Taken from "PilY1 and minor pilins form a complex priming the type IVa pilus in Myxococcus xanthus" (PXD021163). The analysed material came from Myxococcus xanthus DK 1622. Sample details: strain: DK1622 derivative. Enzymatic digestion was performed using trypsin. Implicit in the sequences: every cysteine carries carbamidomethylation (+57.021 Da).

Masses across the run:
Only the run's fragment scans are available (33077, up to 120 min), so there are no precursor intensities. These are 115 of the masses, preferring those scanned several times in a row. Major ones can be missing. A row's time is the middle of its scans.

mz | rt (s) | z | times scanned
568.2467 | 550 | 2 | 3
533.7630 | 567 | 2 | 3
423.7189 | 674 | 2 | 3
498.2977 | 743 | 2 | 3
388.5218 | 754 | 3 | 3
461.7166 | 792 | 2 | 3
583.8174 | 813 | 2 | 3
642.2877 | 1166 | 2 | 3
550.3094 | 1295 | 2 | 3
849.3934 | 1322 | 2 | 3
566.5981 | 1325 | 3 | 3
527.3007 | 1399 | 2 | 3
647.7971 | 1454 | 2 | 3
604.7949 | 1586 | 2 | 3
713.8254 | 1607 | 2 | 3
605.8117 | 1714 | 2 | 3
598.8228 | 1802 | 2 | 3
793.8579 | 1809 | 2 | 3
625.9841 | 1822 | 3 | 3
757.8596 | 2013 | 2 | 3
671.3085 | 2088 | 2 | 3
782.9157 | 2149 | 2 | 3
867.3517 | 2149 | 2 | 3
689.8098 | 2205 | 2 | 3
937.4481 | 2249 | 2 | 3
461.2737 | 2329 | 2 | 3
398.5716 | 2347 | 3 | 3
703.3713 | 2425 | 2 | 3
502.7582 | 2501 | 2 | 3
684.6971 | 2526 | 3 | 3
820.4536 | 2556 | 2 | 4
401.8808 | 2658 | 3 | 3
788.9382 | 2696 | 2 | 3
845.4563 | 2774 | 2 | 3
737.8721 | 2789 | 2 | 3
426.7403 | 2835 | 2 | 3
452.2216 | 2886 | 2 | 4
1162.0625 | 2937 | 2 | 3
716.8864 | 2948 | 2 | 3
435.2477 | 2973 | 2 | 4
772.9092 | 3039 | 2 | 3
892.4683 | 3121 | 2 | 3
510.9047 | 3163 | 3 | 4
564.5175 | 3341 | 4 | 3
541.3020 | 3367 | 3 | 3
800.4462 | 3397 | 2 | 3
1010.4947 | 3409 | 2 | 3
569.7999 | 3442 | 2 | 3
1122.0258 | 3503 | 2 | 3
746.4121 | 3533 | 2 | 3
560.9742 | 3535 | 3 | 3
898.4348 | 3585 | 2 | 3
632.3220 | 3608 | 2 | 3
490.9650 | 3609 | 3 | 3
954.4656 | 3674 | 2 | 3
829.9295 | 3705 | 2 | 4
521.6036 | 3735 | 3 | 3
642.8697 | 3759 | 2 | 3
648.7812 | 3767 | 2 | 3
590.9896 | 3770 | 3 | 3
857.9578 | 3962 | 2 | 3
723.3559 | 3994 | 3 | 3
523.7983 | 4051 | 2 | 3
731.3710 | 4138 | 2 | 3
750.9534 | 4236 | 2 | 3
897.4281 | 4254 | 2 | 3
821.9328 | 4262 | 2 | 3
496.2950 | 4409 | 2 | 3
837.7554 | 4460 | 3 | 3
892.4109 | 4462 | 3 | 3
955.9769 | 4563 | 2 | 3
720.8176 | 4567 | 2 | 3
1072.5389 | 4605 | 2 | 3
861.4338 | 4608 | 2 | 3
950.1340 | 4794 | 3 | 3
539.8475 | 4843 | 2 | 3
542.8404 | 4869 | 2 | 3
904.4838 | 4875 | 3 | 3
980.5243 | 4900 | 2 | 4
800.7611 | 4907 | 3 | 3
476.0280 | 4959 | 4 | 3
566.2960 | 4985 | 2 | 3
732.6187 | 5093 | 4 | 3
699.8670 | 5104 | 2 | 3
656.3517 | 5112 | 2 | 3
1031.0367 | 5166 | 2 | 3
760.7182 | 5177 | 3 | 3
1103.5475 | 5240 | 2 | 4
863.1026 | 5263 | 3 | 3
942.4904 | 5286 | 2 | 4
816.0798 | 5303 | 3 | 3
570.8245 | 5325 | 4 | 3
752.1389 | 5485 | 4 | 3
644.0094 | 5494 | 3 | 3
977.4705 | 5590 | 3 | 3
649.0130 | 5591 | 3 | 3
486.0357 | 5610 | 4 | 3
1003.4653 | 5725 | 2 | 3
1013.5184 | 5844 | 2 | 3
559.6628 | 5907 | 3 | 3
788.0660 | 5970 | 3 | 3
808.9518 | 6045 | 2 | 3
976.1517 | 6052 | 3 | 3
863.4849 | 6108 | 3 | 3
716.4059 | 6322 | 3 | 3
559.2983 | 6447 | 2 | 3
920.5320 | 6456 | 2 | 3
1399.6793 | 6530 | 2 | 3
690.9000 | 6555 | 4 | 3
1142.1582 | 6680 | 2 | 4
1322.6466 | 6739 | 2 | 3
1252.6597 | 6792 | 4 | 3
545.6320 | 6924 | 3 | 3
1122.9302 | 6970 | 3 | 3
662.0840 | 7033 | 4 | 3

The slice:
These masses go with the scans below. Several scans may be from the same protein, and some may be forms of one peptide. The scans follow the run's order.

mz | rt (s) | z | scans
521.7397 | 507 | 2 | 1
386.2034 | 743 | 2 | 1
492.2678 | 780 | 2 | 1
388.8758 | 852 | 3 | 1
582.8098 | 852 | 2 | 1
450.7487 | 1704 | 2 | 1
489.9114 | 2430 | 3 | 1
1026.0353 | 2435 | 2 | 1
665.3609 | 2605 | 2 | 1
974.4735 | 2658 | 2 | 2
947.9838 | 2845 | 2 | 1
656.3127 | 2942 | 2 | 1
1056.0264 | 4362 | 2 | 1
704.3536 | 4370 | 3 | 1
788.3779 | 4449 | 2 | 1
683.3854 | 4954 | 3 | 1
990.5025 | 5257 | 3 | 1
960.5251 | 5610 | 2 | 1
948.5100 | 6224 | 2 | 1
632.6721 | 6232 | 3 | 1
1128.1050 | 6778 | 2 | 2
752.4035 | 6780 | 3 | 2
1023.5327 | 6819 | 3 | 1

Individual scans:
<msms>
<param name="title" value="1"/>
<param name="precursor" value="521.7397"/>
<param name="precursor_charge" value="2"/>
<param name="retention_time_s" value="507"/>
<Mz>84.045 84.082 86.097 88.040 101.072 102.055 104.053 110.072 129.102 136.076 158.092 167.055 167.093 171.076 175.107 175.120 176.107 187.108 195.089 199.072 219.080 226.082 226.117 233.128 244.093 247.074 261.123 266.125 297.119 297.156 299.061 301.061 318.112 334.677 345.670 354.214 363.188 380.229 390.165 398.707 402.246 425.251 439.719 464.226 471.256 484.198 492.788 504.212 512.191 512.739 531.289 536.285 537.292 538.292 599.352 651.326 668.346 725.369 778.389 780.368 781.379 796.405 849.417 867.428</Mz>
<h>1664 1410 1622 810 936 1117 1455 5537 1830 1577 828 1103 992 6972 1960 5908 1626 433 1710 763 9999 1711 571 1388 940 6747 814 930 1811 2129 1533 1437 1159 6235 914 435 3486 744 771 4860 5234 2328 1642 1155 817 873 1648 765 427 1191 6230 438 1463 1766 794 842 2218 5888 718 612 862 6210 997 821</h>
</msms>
Suggested sequence: DMAGHEGAVR
Reliability: 99%
Protein: WD domain G-beta repeat/PBS lyase HEAT-like repeat protein (MXAN_0142, Q1DFZ8)
Fragment ions:
y1	175.12
y4	402.25
y5	531.29
y6	668.35
y6^2	334.68
y7	725.37
y7^2	363.19
y8	796.41
y8^2	398.71
y9^2	464.23
b2	247.07
b3	318.11
b5	512.19
y1-17	158.09
y6-17	651.33
y8-18	778.39
a1	88.04
a2	219.08
a5	484.20
prec-18^2	512.74
int. GH-28	167.09
int. GH	195.09
int. AGH	266.13
immonium E-18	84.05
immonium E	102.06
immonium M	104.05
immonium H	110.07

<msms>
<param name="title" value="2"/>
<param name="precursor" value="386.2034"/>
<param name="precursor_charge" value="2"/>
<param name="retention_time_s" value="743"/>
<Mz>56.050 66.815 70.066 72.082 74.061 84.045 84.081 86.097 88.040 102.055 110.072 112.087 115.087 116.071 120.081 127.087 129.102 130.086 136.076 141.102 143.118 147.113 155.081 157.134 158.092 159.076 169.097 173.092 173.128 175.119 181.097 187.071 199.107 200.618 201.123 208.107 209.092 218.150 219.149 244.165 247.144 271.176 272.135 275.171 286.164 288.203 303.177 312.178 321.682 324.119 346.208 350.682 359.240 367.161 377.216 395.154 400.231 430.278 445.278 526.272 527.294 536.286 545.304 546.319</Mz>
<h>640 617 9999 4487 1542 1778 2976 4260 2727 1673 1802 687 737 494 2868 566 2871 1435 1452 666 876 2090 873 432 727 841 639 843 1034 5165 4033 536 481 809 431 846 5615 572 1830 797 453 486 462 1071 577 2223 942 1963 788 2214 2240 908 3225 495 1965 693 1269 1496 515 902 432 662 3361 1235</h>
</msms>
Suggested sequence: EPDAAIR
Reliability: 50%
Could also be: EPDAALR (50%)
Leucine and isoleucine cannot be told apart here.
Protein: WD domain G-beta repeat/PBS lyase HEAT-like repeat protein (MXAN_0142, Q1DFZ8)
Fragment ions for the first candidate:
y1	175.12
y2	288.20
y3	359.24
y4	430.28
y5	545.30
y6^2	321.68
y1-17	158.09
y2-17	271.18
y5-18	527.29
b2-18	209.09
b3-18	324.12
b4-18	395.15
a1	102.06
a2	199.11
int. DA-28	159.08
int. DA	187.07
immonium P	70.07
immonium E-18	84.05
immonium L/I	86.10
immonium D	88.04
immonium R-17	112.09

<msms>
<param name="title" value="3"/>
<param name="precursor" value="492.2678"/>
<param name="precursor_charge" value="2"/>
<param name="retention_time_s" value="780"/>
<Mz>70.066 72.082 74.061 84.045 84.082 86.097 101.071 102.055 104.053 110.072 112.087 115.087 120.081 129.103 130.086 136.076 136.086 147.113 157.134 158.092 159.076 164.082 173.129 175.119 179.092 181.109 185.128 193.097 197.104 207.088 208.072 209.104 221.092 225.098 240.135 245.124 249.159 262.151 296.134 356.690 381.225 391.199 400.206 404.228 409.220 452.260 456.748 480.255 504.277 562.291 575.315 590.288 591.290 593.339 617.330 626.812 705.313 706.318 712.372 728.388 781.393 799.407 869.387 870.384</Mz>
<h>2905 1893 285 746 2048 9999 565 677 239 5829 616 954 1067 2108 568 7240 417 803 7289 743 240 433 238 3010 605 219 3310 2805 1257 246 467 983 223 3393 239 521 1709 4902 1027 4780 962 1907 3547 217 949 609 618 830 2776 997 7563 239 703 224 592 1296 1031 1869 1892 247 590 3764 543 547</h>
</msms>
Suggested sequence: ALSHALESR
Reliability: 99%
Protein: WD domain G-beta repeat/PBS lyase HEAT-like repeat protein (MXAN_0142, Q1DFZ8)
Fragment ions:
y1	175.12
y2	262.15
y4	504.28
y5	575.32
y6	712.37
y6^2	356.69
y7	799.41
y7^2	400.21
y8^2	456.75
b2	185.13
b4	409.22
b5	480.26
b6	593.34
y1-17	158.09
y2-17	245.12
y7-18	781.39
a2	157.13
a4	381.23
a5	452.26
int. HA-28	181.11
int. SH-28	197.10
int. SH-18	207.09
int. HA	209.10
int. SH	225.10
int. SHA	296.13
immonium E-18	84.05
immonium L/I	86.10
immonium E	102.06
immonium H	110.07
immonium R-17	112.09

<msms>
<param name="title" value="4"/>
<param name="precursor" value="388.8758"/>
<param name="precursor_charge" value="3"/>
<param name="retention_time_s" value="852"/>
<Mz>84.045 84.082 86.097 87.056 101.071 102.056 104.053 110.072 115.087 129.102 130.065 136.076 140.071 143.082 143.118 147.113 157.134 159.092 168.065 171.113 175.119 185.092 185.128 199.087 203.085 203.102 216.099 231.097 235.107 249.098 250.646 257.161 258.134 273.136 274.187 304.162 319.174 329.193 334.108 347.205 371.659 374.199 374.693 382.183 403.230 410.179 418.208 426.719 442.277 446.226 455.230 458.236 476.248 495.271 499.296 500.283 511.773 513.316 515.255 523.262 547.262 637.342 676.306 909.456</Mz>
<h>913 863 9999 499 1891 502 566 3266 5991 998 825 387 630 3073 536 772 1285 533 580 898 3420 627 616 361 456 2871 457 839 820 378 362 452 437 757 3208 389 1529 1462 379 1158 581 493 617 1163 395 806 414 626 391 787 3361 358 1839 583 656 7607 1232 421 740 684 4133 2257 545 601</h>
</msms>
Suggested sequence: AALGSQHPEVR
Reliability: 99%
Protein: WD domain G-beta repeat/PBS lyase HEAT-like repeat protein (MXAN_0142, Q1DFZ8)
Fragment ions:
y1	175.12
y2	274.19
y3	403.23
y4	500.28
y4^2	250.65
y5	637.34
y5^2	319.17
y7^2	426.72
y8	909.46
y8^2	455.23
y9^2	511.77
b2	143.08
y2-17	257.16
y6-18^2	374.20
y6-17^2	374.69
y7-17^2	418.21
a2	115.09
int. LG-28	143.12
int. AL-28	157.13
int. LG	171.11
int. AL	185.13
int. SQ	216.10
int. GSQH	410.18
immonium E-18	84.05
immonium L/I	86.10
immonium Q	101.07
immonium E	102.06
immonium H	110.07

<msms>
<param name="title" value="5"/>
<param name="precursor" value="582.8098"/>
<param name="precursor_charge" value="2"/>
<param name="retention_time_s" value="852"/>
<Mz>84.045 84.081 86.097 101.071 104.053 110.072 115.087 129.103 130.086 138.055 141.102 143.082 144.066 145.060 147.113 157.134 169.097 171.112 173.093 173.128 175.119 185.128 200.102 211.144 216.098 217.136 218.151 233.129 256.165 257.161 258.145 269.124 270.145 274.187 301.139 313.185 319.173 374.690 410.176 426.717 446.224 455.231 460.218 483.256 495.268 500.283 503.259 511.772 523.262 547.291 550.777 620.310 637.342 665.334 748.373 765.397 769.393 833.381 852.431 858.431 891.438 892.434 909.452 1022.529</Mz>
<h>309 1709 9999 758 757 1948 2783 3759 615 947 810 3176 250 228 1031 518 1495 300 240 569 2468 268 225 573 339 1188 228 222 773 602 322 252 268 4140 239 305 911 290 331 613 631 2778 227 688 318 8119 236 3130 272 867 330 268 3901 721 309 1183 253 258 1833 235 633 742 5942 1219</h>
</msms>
The same neutral mass as scan 4, in a different charge state and at about the same time. Recurring here: that scan's y2, y4, y5, y5^2, y7^2, y8, y8^2 and y9^2.
Suggested sequence: AALGSQHPEVR
Reliability: 99%
Protein: WD domain G-beta repeat/PBS lyase HEAT-like repeat protein (MXAN_0142, Q1DFZ8)
Fragment ions:
y1	175.12
y2	274.19
y4	500.28
y5	637.34
y5^2	319.17
y6	765.40
y7	852.43
y7^2	426.72
y8	909.45
y8^2	455.23
y9	1022.53
y9^2	511.77
y10^2	547.29
b2	143.08
b3	256.17
b4	313.19
b7	665.33
b9	891.44
b9^2	446.22
y2-17	257.16
y4-17	483.26
y5-17	620.31
y6-17	748.37
y6-17^2	374.69
y8-17	892.43
y9-17^2	503.26
a2	115.09
int. GS	145.06
int. AL-28	157.13
int. LG	171.11
int. AL	185.13
int. SQ	216.10
int. LGS	258.15
int. GSQH	410.18
immonium E-18	84.05
immonium L/I	86.10
immonium Q	101.07
immonium H	110.07

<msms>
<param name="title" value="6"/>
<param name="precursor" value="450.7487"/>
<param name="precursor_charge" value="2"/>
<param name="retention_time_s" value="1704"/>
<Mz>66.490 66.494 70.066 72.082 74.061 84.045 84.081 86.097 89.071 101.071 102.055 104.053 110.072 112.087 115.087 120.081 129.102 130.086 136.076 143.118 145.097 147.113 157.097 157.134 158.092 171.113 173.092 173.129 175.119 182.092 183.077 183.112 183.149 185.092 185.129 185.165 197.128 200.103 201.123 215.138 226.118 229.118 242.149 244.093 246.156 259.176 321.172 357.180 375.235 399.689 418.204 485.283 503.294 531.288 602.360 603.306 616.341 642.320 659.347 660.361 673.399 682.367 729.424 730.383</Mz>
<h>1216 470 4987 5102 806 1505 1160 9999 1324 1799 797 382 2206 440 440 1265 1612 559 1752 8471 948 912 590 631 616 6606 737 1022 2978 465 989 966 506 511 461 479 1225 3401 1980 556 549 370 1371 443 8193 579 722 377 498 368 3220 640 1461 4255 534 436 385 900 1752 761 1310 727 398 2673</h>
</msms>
Suggested sequence: GLAQLGDAR
Reliability: 99%
Protein: WD domain G-beta repeat/PBS lyase HEAT-like repeat protein (MXAN_0142, Q1DFZ8)
Fragment ions:
y1	175.12
y2	246.16
y4	418.20
y5	531.29
y6	659.35
y7	730.38
b2	171.11
b3	242.15
y1-17	158.09
y6-17	642.32
y6-18^2	321.17
y7-17^2	357.18
a2	143.12
int. LA-28	157.13
int. LA	185.13
int. AQ	200.10
int. GDA	244.09
immonium Q-17	84.05
immonium L/I	86.10
immonium Q	101.07
immonium R-17	112.09

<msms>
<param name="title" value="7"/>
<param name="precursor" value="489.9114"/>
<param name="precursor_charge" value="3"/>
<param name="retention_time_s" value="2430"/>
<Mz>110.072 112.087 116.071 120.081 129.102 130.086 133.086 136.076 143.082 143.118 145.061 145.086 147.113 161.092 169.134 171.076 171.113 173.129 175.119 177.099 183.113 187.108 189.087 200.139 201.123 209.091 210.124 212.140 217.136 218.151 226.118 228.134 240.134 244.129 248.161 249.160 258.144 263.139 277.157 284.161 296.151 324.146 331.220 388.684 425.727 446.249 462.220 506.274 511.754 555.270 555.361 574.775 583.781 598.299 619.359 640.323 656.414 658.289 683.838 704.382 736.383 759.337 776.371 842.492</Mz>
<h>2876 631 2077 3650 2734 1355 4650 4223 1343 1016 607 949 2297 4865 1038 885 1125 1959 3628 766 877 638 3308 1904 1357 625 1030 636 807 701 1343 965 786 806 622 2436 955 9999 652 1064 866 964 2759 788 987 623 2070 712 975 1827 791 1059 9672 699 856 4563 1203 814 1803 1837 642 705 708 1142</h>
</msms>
Suggested sequence: TSLGSVFTGGDDRR
Reliability: 99%
Protein: WD domain G-beta repeat/PBS lyase HEAT-like repeat protein (MXAN_0142, Q1DFZ8)
Fragment ions:
y1	175.12
y2	331.22
y3	446.25
y7	776.37
y7^2	388.68
y8^2	462.22
y9^2	511.75
y10^2	555.27
y11^2	583.78
y12^2	640.32
y13^2	683.84
b2	189.09
y6-17	658.29
y7-17	759.34
y11-18^2	574.78
b2-18	171.08
b3-18	284.16
a2	161.09
int. LG-28	143.12
int. GS	145.06
int. LG	171.11
int. SL-28	173.13
int. SL-18	183.11
int. SV	187.11
int. SL	201.12
int. GSV-18	226.12
int. SLG-18	240.13
int. GSV	244.13
int. SLG	258.14
immonium R-17	112.09
immonium F	120.08

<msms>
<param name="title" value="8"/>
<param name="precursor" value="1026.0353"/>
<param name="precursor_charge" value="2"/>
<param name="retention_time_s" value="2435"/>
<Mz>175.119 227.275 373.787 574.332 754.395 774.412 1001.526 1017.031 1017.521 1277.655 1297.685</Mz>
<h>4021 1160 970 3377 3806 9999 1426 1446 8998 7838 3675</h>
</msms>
Suggested sequence: RAQGVAGNPPITDAELQSAR
Reliability: 60%
Could also be: other (40%)
Protein: WD domain G-beta repeat/PBS lyase HEAT-like repeat protein (MXAN_0142, Q1DFZ8), if the peptide is right
Fragment ions:
y1	175.12
y5	574.33
y7	774.41
y12	1297.69
b8	754.40
b13	1277.66
prec-18^2	1017.03
prec-17^2	1017.52

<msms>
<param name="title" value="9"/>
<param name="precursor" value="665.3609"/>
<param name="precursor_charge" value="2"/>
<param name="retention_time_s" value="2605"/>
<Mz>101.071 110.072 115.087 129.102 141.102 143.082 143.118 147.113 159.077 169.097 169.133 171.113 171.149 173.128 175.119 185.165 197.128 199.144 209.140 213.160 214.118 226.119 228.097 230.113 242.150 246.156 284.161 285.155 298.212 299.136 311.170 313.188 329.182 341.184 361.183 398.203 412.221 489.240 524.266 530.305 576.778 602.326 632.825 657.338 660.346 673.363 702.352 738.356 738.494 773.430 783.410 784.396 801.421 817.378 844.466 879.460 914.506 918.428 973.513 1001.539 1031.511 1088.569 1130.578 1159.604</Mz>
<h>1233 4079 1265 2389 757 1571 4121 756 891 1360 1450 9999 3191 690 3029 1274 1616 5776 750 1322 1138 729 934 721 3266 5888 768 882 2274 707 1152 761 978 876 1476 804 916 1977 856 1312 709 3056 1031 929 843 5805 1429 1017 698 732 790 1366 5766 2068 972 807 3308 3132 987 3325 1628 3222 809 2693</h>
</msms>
Suggested sequence: VAASSLQALQDAR
Reliability: 99%
Protein: WD domain G-beta repeat/PBS lyase HEAT-like repeat protein (MXAN_0142, Q1DFZ8)
Fragment ions:
y1	175.12
y2	246.16
y3	361.18
y4	489.24
y5	602.33
y6	673.36
y7	801.42
y8	914.51
y9	1001.54
y10	1088.57
y11	1159.60
b2	171.11
b3	242.15
b4	329.18
y7-18	783.41
y7-17	784.40
b4-18	311.17
b5-18	398.20
a2	143.12
int. AA-28	115.09
int. AA	143.08
int. AS	159.08
int. AAS	230.11
int. LQA	313.19
immonium Q	101.07

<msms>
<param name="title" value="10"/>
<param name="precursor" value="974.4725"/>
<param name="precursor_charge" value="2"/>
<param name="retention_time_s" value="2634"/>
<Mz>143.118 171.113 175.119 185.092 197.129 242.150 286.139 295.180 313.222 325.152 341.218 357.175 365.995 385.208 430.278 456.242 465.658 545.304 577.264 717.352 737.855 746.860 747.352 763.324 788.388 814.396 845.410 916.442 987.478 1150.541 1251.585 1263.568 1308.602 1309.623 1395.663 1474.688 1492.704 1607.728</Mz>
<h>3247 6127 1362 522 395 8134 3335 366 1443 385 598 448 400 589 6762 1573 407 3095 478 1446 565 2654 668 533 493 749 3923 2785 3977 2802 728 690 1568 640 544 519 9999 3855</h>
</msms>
Suggested sequence: AVAVDPSGTYAAGAGDDGVVR
Reliability: 99%
Protein: WD domain G-beta repeat/PBS lyase HEAT-like repeat protein (MXAN_0142, Q1DFZ8)
Fragment ions:
y1	175.12
y4	430.28
y5	545.30
y7	717.35
y8	788.39
y9	845.41
y10	916.44
y11	987.48
y12	1150.54
y13	1251.59
y14	1308.60
y15	1395.66
y16	1492.70
y16^2	746.86
y17	1607.73
b2	171.11
b3	242.15
b4	341.22
b5	456.24
y16-18	1474.69
y16-18^2	737.86
a2	143.12
a4	313.22
int. PS	185.09
int. AVD	286.14
int. VAVD	385.21
int. PSGTYA	577.26

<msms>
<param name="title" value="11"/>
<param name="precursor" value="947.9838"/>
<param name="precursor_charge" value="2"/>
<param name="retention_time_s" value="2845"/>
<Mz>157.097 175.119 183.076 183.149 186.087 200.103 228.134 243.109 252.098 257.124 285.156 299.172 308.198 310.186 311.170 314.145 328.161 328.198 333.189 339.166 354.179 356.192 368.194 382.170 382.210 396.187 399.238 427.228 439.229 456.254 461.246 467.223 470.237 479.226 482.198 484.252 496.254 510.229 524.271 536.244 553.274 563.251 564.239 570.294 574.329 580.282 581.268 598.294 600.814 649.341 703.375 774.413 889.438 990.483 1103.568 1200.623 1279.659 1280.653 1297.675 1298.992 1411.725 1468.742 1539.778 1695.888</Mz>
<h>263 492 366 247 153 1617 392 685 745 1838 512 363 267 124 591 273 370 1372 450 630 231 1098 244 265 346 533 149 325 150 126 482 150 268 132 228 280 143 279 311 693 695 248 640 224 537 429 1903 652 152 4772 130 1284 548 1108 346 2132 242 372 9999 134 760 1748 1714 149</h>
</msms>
Suggested sequence: AQGVAGNPPITDAELQSAR
Reliability: 99%
Protein: WD domain G-beta repeat/PBS lyase HEAT-like repeat protein (MXAN_0142, Q1DFZ8)
Fragment ions:
y1	175.12
y3	333.19
y4	461.25
y5	574.33
y6	703.38
y7	774.41
y8	889.44
y9	990.48
y10	1103.57
y11	1200.62
y11^2	600.81
y12	1297.68
y12^2	649.34
y13	1411.73
y14	1468.74
y15	1539.78
b2	200.10
b3	257.12
b4	356.19
b5	427.23
b6	484.25
b7	598.29
y12-18	1279.66
y12-17	1280.65
b2-17	183.08
b4-17	339.17
b6-17	467.22
b7-18	580.28
b7-17	581.27
a4	328.20
a5	399.24
a6	456.25
int. GV	157.10
int. QG	186.09
int. GVA	228.13
int. AGN	243.11
int. QGV	285.16
int. PPI	308.20
int. PPITD	524.27

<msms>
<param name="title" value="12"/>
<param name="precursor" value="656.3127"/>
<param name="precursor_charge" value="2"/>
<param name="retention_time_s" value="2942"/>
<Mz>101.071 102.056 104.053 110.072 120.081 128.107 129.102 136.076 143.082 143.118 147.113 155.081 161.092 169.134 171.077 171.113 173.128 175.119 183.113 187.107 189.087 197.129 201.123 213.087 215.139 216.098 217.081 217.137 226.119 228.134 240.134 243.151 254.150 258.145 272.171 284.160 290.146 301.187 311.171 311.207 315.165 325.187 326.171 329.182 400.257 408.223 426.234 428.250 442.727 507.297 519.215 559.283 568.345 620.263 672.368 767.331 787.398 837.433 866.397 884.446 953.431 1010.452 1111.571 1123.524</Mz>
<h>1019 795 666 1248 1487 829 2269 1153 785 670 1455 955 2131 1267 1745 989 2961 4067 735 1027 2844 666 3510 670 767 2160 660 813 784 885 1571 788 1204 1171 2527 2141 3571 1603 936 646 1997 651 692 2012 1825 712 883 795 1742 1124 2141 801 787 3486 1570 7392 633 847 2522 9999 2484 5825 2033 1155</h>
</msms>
Relative to scan 7, this peptide measures about 156.10 Da lighter. Shared peaks include that scan's b2 and y1. Moved by the same mass: that scan's y3 to 290.15 (y2 here), y7 to 620.26 (y6 here).
Suggested sequence: TSLGSVFTGGDDR
Reliability: 99%
Protein: WD domain G-beta repeat/PBS lyase HEAT-like repeat protein (MXAN_0142, Q1DFZ8)
Fragment ions:
y1	175.12
y2	290.15
y5	519.22
y6	620.26
y7	767.33
y8	866.40
y9	953.43
y10	1010.45
b2	189.09
b2-18	171.08
b3-18	284.16
a2	161.09
int. TGG	216.10
int. SLG-18	240.13
int. SLG	258.15
immonium F	120.08

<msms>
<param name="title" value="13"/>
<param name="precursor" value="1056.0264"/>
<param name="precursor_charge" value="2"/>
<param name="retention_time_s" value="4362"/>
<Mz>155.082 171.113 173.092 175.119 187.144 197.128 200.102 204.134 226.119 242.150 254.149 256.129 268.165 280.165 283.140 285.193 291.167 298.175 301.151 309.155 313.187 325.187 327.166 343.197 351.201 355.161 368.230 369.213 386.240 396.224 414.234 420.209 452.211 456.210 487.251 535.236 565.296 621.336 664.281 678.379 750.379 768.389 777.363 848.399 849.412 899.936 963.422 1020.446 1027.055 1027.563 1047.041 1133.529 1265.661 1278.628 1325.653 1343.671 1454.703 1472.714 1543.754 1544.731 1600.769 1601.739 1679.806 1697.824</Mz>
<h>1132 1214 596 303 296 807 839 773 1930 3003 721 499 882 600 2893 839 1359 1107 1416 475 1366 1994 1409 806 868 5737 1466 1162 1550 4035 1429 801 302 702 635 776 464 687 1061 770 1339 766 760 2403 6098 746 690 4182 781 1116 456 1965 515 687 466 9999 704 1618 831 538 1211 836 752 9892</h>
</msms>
Suggested sequence: LGAATPGAEPLLGDALEDESGK
Reliability: 99%
Protein: WD domain G-beta repeat/PBS lyase HEAT-like repeat protein (MXAN_0142, Q1DFZ8)
Fragment ions:
y2	204.13
y3	291.17
y4	420.21
y5	535.24
y6	664.28
y7	777.36
y8	848.40
y9	963.42
y10	1020.45
y11	1133.53
y13	1343.67
y14	1472.71
y15	1543.75
y16	1600.77
y17	1697.82
y17^2	849.41
y18^2	899.94
b2	171.11
b3	242.15
b4	313.19
b5	414.23
b9	768.39
y13-18	1325.65
y14-18	1454.70
y17-18	1679.81
b5-18	396.22
b8-18	621.34
b9-18	750.38
a4	285.19
a5	386.24
int. PG	155.08
int. AT	173.09
int. GAA	200.10
int. PGA	226.12
int. TPG	256.13
int. GAAT	301.15
int. ATPG	327.17
int. PGAE	355.16
int. PGAEP	452.21
int. PGAEPL	565.30

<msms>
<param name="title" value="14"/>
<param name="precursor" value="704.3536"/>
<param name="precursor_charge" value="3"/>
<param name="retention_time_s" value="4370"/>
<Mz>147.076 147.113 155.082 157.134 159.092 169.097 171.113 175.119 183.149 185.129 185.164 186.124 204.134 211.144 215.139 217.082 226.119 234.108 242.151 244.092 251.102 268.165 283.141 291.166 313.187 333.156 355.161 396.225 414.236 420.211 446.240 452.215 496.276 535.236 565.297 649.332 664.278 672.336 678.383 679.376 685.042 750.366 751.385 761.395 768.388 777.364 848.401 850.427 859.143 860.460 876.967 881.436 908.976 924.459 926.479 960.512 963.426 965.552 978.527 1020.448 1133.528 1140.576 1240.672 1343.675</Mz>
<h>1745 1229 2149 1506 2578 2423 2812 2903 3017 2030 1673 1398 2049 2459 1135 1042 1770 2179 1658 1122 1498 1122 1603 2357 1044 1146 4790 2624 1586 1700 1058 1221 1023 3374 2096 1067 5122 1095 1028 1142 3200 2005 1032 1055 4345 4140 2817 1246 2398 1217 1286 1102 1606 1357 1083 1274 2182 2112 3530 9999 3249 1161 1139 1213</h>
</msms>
The same neutral mass as scan 13, at another charge and at about the same time. Shared peaks include scan 13's y5, y6, y7, y8, y9, y10, y11 and y13.
Suggested sequence: LGAATPGAEPLLGDALEDESGK
Reliability: 99%
Protein: WD domain G-beta repeat/PBS lyase HEAT-like repeat protein (MXAN_0142, Q1DFZ8)
Fragment ions:
y1	147.11
y2	204.13
y3	291.17
y4	420.21
y5	535.24
y6	664.28
y7	777.36
y8	848.40
y9	963.43
y10	1020.45
y11	1133.53
y13	1343.68
y13^2	672.34
b2	171.11
b3	242.15
b4	313.19
b5	414.24
b9	768.39
b11	978.53
y2-18	186.12
b5-18	396.23
b11-18	960.51
int. PG	155.08
int. AL-28	157.13
int. PL-28	183.15
int. AL	185.13
int. PL	211.14
int. ES	217.08
int. PGA	226.12
int. GDA	244.09
int. PGAE	355.16
int. PGAEP	452.22
int. PLLGD	496.28
int. PGAEPL	565.30

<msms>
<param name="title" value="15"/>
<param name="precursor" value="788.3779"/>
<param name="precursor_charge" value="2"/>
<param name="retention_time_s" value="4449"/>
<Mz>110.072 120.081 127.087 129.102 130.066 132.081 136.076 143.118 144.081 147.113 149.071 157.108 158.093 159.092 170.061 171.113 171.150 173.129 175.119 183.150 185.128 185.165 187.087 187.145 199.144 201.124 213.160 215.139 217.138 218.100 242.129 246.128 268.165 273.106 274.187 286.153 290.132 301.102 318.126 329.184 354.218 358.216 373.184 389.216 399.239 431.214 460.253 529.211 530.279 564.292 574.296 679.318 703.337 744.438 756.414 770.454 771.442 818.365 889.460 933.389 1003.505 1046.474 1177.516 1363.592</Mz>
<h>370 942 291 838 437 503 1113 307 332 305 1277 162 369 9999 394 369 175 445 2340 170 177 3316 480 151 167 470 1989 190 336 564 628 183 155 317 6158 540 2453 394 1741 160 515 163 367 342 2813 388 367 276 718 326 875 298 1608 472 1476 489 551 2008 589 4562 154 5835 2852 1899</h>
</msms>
Suggested sequence: LVWMLDDENADVR
Reliability: 99%
Protein: WD domain G-beta repeat/PBS lyase HEAT-like repeat protein (MXAN_0142, Q1DFZ8)
Fragment ions:
y1	175.12
y2	274.19
y3	389.22
y4	460.25
y5	574.30
y6	703.34
y7	818.37
y8	933.39
y9	1046.47
y10	1177.52
y11	1363.59
b2	213.16
b3	399.24
b4	530.28
y1-18	157.11
y1-17	158.09
a2	185.17
int. VW	286.15
int. WM-28	290.13
int. WM	318.13
int. WML	431.21
immonium W	159.09

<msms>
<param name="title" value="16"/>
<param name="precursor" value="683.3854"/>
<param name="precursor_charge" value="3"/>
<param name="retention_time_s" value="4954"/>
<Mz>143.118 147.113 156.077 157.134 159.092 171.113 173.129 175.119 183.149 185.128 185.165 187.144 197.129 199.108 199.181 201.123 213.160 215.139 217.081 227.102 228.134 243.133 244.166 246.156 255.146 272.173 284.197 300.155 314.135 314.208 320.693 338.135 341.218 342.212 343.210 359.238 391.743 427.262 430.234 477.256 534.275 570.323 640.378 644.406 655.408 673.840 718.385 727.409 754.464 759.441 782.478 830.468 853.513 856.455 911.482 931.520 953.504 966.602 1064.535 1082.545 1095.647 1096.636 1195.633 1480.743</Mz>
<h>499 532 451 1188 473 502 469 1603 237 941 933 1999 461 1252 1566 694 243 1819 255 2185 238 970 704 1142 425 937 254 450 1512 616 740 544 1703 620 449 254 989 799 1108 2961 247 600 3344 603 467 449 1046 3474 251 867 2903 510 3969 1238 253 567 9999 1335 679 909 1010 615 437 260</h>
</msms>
Suggested sequence: KAALDALVALEPESPLSAPR
Reliability: 99%
Protein: WD domain G-beta repeat/PBS lyase HEAT-like repeat protein (MXAN_0142, Q1DFZ8)
Fragment ions:
y1	175.12
y2	272.17
y3	343.21
y6	640.38
y6^2	320.69
y7	727.41
y8	856.46
y9	953.50
y9^2	477.26
y10	1082.55
y11	1195.63
b6	570.32
b7^2	342.21
b8	782.48
b8^2	391.74
b9	853.51
b9^2	427.26
b10	966.60
b11	1095.65
y2-17	255.15
y10-18	1064.54
int. VA-28	143.12
int. AL-28	157.13
int. VA	171.11
int. LS-28	173.13
int. AL	185.13
int. LV-28	185.17
int. EP-28	199.11
int. LS	201.12
int. LV	213.16
int. LE-28	215.14
int. ES	217.08
int. EP	227.10
int. LE	243.13
int. ALV	284.20
int. ALD	300.16
int. PES	314.14

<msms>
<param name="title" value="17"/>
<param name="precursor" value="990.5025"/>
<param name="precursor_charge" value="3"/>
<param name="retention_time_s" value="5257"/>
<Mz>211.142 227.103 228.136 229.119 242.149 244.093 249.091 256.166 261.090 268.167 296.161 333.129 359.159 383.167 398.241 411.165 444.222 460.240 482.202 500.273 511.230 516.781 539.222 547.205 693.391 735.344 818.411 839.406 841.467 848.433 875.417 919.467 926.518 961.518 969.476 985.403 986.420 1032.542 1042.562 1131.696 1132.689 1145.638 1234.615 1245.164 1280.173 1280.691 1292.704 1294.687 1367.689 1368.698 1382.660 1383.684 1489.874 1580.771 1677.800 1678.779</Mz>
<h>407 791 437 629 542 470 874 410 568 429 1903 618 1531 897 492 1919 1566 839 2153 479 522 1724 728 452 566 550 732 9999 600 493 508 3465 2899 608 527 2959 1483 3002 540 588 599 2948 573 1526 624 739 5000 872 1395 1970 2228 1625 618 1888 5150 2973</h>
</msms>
Suggested sequence: DTGHAGPVLALLFPPTPTAKPGEEEPGDR
Reliability: 90%
Protein: WD domain G-beta repeat/PBS lyase HEAT-like repeat protein (MXAN_0142, Q1DFZ8)
Fragment ions:
y4	444.22
y9	985.40
y13	1382.66
y15	1580.77
y16	1677.80
y16^2	839.41
y18^2	969.48
y25^2	1280.17
b4	411.17
b5	482.20
b6	539.22
b8	735.34
b9	848.43
b10	919.47
b10^2	460.24
b11	1032.54
b11^2	516.78
b12	1145.64
b13	1292.70
y27-17^2	1368.70
a4	383.17
a6	511.23
int. EP	227.10
int. PPT	296.16
int. PTAK	398.24

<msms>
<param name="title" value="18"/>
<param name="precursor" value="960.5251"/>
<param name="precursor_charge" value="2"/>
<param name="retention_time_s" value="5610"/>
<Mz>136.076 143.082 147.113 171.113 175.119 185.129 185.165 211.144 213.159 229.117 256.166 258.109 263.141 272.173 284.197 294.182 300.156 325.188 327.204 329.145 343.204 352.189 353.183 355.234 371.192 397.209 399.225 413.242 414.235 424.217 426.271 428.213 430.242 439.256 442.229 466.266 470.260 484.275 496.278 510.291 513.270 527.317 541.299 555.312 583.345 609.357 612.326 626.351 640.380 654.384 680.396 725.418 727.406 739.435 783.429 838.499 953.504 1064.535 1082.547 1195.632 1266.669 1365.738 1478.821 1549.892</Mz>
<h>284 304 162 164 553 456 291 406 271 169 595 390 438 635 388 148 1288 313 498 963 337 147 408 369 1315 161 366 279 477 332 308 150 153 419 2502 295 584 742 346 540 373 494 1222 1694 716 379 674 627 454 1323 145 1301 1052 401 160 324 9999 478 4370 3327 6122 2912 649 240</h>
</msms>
Relative to scan 16, this peptide measures about 128.10 Da lighter. The peaks in common include scan 16's y1, y2, y6, y7, y9, y10 and y11. Shifted by that mass: that scan's b6 to 442.23 (b5 here), b8 to 654.38 (b7 here), b9 to 725.42 (b8 here), b10 to 838.50 (b9 here).
Suggested sequence: AALDALVALEPESPLSAPR
Reliability: 99%
Protein: WD domain G-beta repeat/PBS lyase HEAT-like repeat protein (MXAN_0142, Q1DFZ8)
Fragment ions:
y1	175.12
y2	272.17
y4	430.24
y6	640.38
y7	727.41
y9	953.50
y10	1082.55
y11	1195.63
y12	1266.67
y13	1365.74
y14	1478.82
b2	143.08
b3	256.17
b4	371.19
b5	442.23
b6	555.31
b7	654.38
b8	725.42
b9	838.50
y10-18	1064.54
b4-18	353.18
b5-18	424.22
a5	414.24
a6	527.32
int. VA	171.11
int. AL	185.13
int. LV-28	185.17
int. PL	211.14
int. LV	213.16
int. LD	229.12
int. ALV	284.20
int. ALD	300.16
int. ALVA	355.23
int. DALV	399.23
int. LDAL	413.24
int. PLSAP	466.27

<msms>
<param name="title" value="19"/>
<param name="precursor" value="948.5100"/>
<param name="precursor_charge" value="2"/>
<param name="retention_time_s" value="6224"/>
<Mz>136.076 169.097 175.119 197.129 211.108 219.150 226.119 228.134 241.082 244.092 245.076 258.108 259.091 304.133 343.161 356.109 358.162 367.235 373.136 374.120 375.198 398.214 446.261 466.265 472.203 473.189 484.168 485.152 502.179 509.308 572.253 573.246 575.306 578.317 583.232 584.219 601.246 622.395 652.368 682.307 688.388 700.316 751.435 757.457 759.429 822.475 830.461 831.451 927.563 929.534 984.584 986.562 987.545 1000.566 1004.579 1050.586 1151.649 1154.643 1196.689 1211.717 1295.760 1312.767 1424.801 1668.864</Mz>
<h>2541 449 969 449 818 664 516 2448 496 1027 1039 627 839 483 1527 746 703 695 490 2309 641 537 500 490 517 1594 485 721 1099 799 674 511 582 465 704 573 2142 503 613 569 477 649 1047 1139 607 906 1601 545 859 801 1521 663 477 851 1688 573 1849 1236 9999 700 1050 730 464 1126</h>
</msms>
Suggested sequence: VQDEEVPVAVAALEALDK
Reliability: 90%
Protein: WD domain G-beta repeat/PBS lyase HEAT-like repeat protein (MXAN_0142, Q1DFZ8)
Fragment ions:
y4	446.26
y5	575.31
y6	688.39
y7	759.43
y8	830.46
y9	929.53
y10	1000.57
y12	1196.69
y13	1295.76
y14	1424.80
y16	1668.86
b2	228.13
b3	343.16
b4	472.20
b5	601.25
b6	700.32
b2-17	211.11
b5-18	583.23
b5-17	584.22
b6-18	682.31
int. VP	197.13
int. EE-18	241.08
int. QD	244.09
int. DE	245.08
int. EE	259.09
int. DEE-18	356.11
int. EEV	358.16
int. VPVA	367.24
int. QDE	373.14
int. DEE	374.12
int. DEEV	473.19
int. QDEE	502.18
int. PVAVAA	509.31
Apparently also in the isolation window: GASGEAALKPDASYLVTGGLGGLGLIVAER (3+, m/z 948.19): y1 175.12, y3 375.20, y7 757.46, y9 927.56, y10 984.58, y13 1211.72, y14 1312.77

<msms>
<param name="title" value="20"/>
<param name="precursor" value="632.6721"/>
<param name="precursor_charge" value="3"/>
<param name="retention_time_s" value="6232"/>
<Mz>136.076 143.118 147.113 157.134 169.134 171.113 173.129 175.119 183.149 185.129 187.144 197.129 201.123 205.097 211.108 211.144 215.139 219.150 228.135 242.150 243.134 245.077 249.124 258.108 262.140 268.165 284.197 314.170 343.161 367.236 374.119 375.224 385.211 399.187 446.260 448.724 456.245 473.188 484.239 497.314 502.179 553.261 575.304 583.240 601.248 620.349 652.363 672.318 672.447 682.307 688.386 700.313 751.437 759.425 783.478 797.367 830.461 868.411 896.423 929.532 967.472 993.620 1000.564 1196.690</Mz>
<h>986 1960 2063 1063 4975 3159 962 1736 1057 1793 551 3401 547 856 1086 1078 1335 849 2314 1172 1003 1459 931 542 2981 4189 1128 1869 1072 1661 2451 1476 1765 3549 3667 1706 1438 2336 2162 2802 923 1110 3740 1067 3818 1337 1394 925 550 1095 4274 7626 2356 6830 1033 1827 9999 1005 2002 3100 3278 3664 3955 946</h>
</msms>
The same neutral mass as scan 19, at another charge and at about the same time. The peaks in common include that scan's y4, y5, y6, y7, y8, y9, y10 and y12.
Suggested sequence: VQDEEVPVAVAALEALDK
Reliability: 99%
Protein: WD domain G-beta repeat/PBS lyase HEAT-like repeat protein (MXAN_0142, Q1DFZ8)
Fragment ions:
y1	147.11
y2	262.14
y3	375.22
y4	446.26
y5	575.30
y6	688.39
y7	759.43
y8	830.46
y9	929.53
y10	1000.56
y12	1196.69
b2	228.14
b3	343.16
b5	601.25
b6	700.31
b7	797.37
b9	967.47
b2-17	211.11
b5-18	583.24
b6-18	682.31
a6	672.32
int. VA-28	143.12
int. AL-28	157.13
int. VP-28	169.13
int. VA	171.11
int. AL	185.13
int. VP	197.13
int. LE-28	215.14
int. AVA	242.15
int. LE	243.13
int. DE	245.08
int. PVA	268.17
int. ALE	314.17
int. VPVA	367.24
int. DEE	374.12
int. AALE	385.21
int. DEEV	473.19
int. QDEE	502.18

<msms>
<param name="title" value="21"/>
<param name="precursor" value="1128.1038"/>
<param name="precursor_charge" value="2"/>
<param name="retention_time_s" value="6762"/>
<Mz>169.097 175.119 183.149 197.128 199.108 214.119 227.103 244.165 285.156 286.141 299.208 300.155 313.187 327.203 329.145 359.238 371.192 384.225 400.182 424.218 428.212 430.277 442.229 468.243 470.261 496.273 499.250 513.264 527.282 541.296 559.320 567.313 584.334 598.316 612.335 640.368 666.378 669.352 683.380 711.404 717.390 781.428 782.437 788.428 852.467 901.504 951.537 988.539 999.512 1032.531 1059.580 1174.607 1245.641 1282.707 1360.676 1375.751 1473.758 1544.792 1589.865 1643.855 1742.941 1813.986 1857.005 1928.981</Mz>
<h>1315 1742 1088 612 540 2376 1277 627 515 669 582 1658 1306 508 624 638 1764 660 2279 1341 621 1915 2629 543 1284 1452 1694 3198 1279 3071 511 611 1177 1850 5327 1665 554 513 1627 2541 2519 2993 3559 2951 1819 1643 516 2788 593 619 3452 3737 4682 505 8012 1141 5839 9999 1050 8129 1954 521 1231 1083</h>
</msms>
Suggested sequence: AAALDAVVALDADASLASAEAALR
Reliability: 90%
Protein: WD domain G-beta repeat/PBS lyase HEAT-like repeat protein (MXAN_0142, Q1DFZ8)
Fragment ions:
y1	175.12
y3	359.24
y4	430.28
y5	559.32
y7	717.39
y8	788.43
y9	901.50
y10	988.54
y11	1059.58
y12	1174.61
y13	1245.64
y14	1360.68
y15	1473.76
y16	1544.79
y17	1643.86
y18	1742.94
y19	1813.99
y20	1928.98
b3	214.12
b4	327.20
b5	442.23
b6	513.26
b7	612.34
b8	711.40
b9	782.44
b5-18	424.22
a4	299.21
int. DAV	286.14
int. ALD	300.16
int. AALD	371.19

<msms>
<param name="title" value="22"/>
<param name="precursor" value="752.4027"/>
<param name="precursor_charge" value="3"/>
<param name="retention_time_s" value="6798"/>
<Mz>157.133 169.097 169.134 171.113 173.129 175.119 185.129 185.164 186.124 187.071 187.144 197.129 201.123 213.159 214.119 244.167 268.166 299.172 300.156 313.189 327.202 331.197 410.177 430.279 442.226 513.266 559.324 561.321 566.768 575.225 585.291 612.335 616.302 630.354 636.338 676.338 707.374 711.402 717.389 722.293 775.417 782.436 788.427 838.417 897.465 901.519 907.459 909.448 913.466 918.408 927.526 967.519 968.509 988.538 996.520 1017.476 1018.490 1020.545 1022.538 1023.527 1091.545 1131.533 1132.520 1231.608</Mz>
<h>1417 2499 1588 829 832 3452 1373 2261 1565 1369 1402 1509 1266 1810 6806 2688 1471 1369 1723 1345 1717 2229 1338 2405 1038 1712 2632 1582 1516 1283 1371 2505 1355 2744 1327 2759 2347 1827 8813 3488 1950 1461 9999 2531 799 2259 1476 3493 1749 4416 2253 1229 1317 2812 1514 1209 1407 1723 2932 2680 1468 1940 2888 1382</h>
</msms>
Same neutral mass as scan 21, at another charge. The peaks in common include that scan's b9, y1, y4, y5, y7, y8, y9 and y10.
Suggested sequence: AAALDAVVALDADASLASAEAALR
Reliability: 99%
Protein: WD domain G-beta repeat/PBS lyase HEAT-like repeat protein (MXAN_0142, Q1DFZ8)
Fragment ions:
y1	175.12
y4	430.28
y5	559.32
y6	630.35
y7	717.39
y8	788.43
y9	901.52
y10	988.54
b3	214.12
b4	327.20
b5	442.23
b6	513.27
b7	612.34
b8	711.40
b9	782.44
a3	186.12
int. ALD	300.16
Apparently also in the isolation window: MRGDDFPVVNVLAMAAAYSPK (3+, m/z 751.38): y2 244.17, y3 331.20, b5 575.23, y6 636.34, y7 707.37, b6 722.29, y8 838.42, y9 909.45, b8 918.41, b9 1017.48, y10 1022.54

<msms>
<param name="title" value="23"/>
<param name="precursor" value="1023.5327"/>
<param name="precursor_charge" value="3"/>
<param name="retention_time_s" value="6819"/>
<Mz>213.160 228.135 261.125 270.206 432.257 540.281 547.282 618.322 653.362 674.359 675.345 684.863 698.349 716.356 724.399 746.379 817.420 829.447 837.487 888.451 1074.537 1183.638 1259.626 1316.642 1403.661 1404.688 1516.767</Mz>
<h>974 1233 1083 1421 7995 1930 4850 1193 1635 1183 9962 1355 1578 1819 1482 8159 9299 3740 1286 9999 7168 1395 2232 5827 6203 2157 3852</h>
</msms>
Suggested sequence: VLWSTELPSAVNALALSGGQWAAAGADGTVR
Reliability: 99%
Protein: WD domain G-beta repeat/PBS lyase HEAT-like repeat protein (MXAN_0142, Q1DFZ8)
Fragment ions:
y4	432.26
y5	547.28
y6	618.32
y7	675.35
y8	746.38
y9	817.42
y10	888.45
y11	1074.54
y13	1259.63
y14	1316.64
y15	1403.66
y16	1516.77
b2	213.16
b6	716.36
b7	829.45
b11	1183.64
b6-18	698.35
int. PSAVNA	540.28

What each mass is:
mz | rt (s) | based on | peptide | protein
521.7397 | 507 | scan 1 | DMAGHEGAVR | WD domain G-beta repeat/PBS lyase HEAT-like repeat protein (Q1DFZ8)
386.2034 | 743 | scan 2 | EPDAAIR (I or L uncertain) | WD domain G-beta repeat/PBS lyase HEAT-like repeat protein (Q1DFZ8)
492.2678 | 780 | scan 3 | ALSHALESR | WD domain G-beta repeat/PBS lyase HEAT-like repeat protein (Q1DFZ8)
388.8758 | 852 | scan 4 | AALGSQHPEVR | WD domain G-beta repeat/PBS lyase HEAT-like repeat protein (Q1DFZ8)
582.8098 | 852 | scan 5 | AALGSQHPEVR | WD domain G-beta repeat/PBS lyase HEAT-like repeat protein (Q1DFZ8)
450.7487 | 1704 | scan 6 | GLAQLGDAR | WD domain G-beta repeat/PBS lyase HEAT-like repeat protein (Q1DFZ8)
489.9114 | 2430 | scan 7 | TSLGSVFTGGDDRR | WD domain G-beta repeat/PBS lyase HEAT-like repeat protein (Q1DFZ8)
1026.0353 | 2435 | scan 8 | RAQGVAGNPPITDAELQSAR (uncertain) | WD domain G-beta repeat/PBS lyase HEAT-like repeat protein (Q1DFZ8), if the peptide is right
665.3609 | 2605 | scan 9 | VAASSLQALQDAR | WD domain G-beta repeat/PBS lyase HEAT-like repeat protein (Q1DFZ8)
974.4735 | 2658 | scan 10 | AVAVDPSGTYAAGAGDDGVVR | WD domain G-beta repeat/PBS lyase HEAT-like repeat protein (Q1DFZ8)
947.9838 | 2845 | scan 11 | AQGVAGNPPITDAELQSAR | WD domain G-beta repeat/PBS lyase HEAT-like repeat protein (Q1DFZ8)
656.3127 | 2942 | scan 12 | TSLGSVFTGGDDR | WD domain G-beta repeat/PBS lyase HEAT-like repeat protein (Q1DFZ8)
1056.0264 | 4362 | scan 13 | LGAATPGAEPLLGDALEDESGK | WD domain G-beta repeat/PBS lyase HEAT-like repeat protein (Q1DFZ8)
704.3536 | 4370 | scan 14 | LGAATPGAEPLLGDALEDESGK | WD domain G-beta repeat/PBS lyase HEAT-like repeat protein (Q1DFZ8)
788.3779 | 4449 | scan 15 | LVWMLDDENADVR | WD domain G-beta repeat/PBS lyase HEAT-like repeat protein (Q1DFZ8)
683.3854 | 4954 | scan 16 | KAALDALVALEPESPLSAPR | WD domain G-beta repeat/PBS lyase HEAT-like repeat protein (Q1DFZ8)
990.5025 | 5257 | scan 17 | DTGHAGPVLALLFPPTPTAKPGEEEPGDR | WD domain G-beta repeat/PBS lyase HEAT-like repeat protein (Q1DFZ8)
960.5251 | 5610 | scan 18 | AALDALVALEPESPLSAPR | WD domain G-beta repeat/PBS lyase HEAT-like repeat protein (Q1DFZ8)
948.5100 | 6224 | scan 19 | VQDEEVPVAVAALEALDK | WD domain G-beta repeat/PBS lyase HEAT-like repeat protein (Q1DFZ8)
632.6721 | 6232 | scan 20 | VQDEEVPVAVAALEALDK | WD domain G-beta repeat/PBS lyase HEAT-like repeat protein (Q1DFZ8)
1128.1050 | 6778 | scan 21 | AAALDAVVALDADASLASAEAALR | WD domain G-beta repeat/PBS lyase HEAT-like repeat protein (Q1DFZ8)
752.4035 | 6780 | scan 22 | AAALDAVVALDADASLASAEAALR | WD domain G-beta repeat/PBS lyase HEAT-like repeat protein (Q1DFZ8)
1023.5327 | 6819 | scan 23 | VLWSTELPSAVNALALSGGQWAAAGADGTVR | WD domain G-beta repeat/PBS lyase HEAT-like repeat protein (Q1DFZ8)

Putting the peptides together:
- Scans 1, 2, 3, 4, 5, 6, 7, 9, 10, 11, 12, 13, 14, 15, 16, 17, 18, 19, 20, 21, 22 and 23: 18 peptides of WD domain G-beta repeat/PBS lyase HEAT-like repeat protein (MXAN_0142, Q1DFZ8). These scans cover residues 46-76, 141-161, 172-181, 219-247, 294-307, 408-438, 549-557, 579-597, 636-644, 655-661, 663-675, 680-716, 733-754 and 873-890 of its 2179 residues. Scan 8 may belong here too.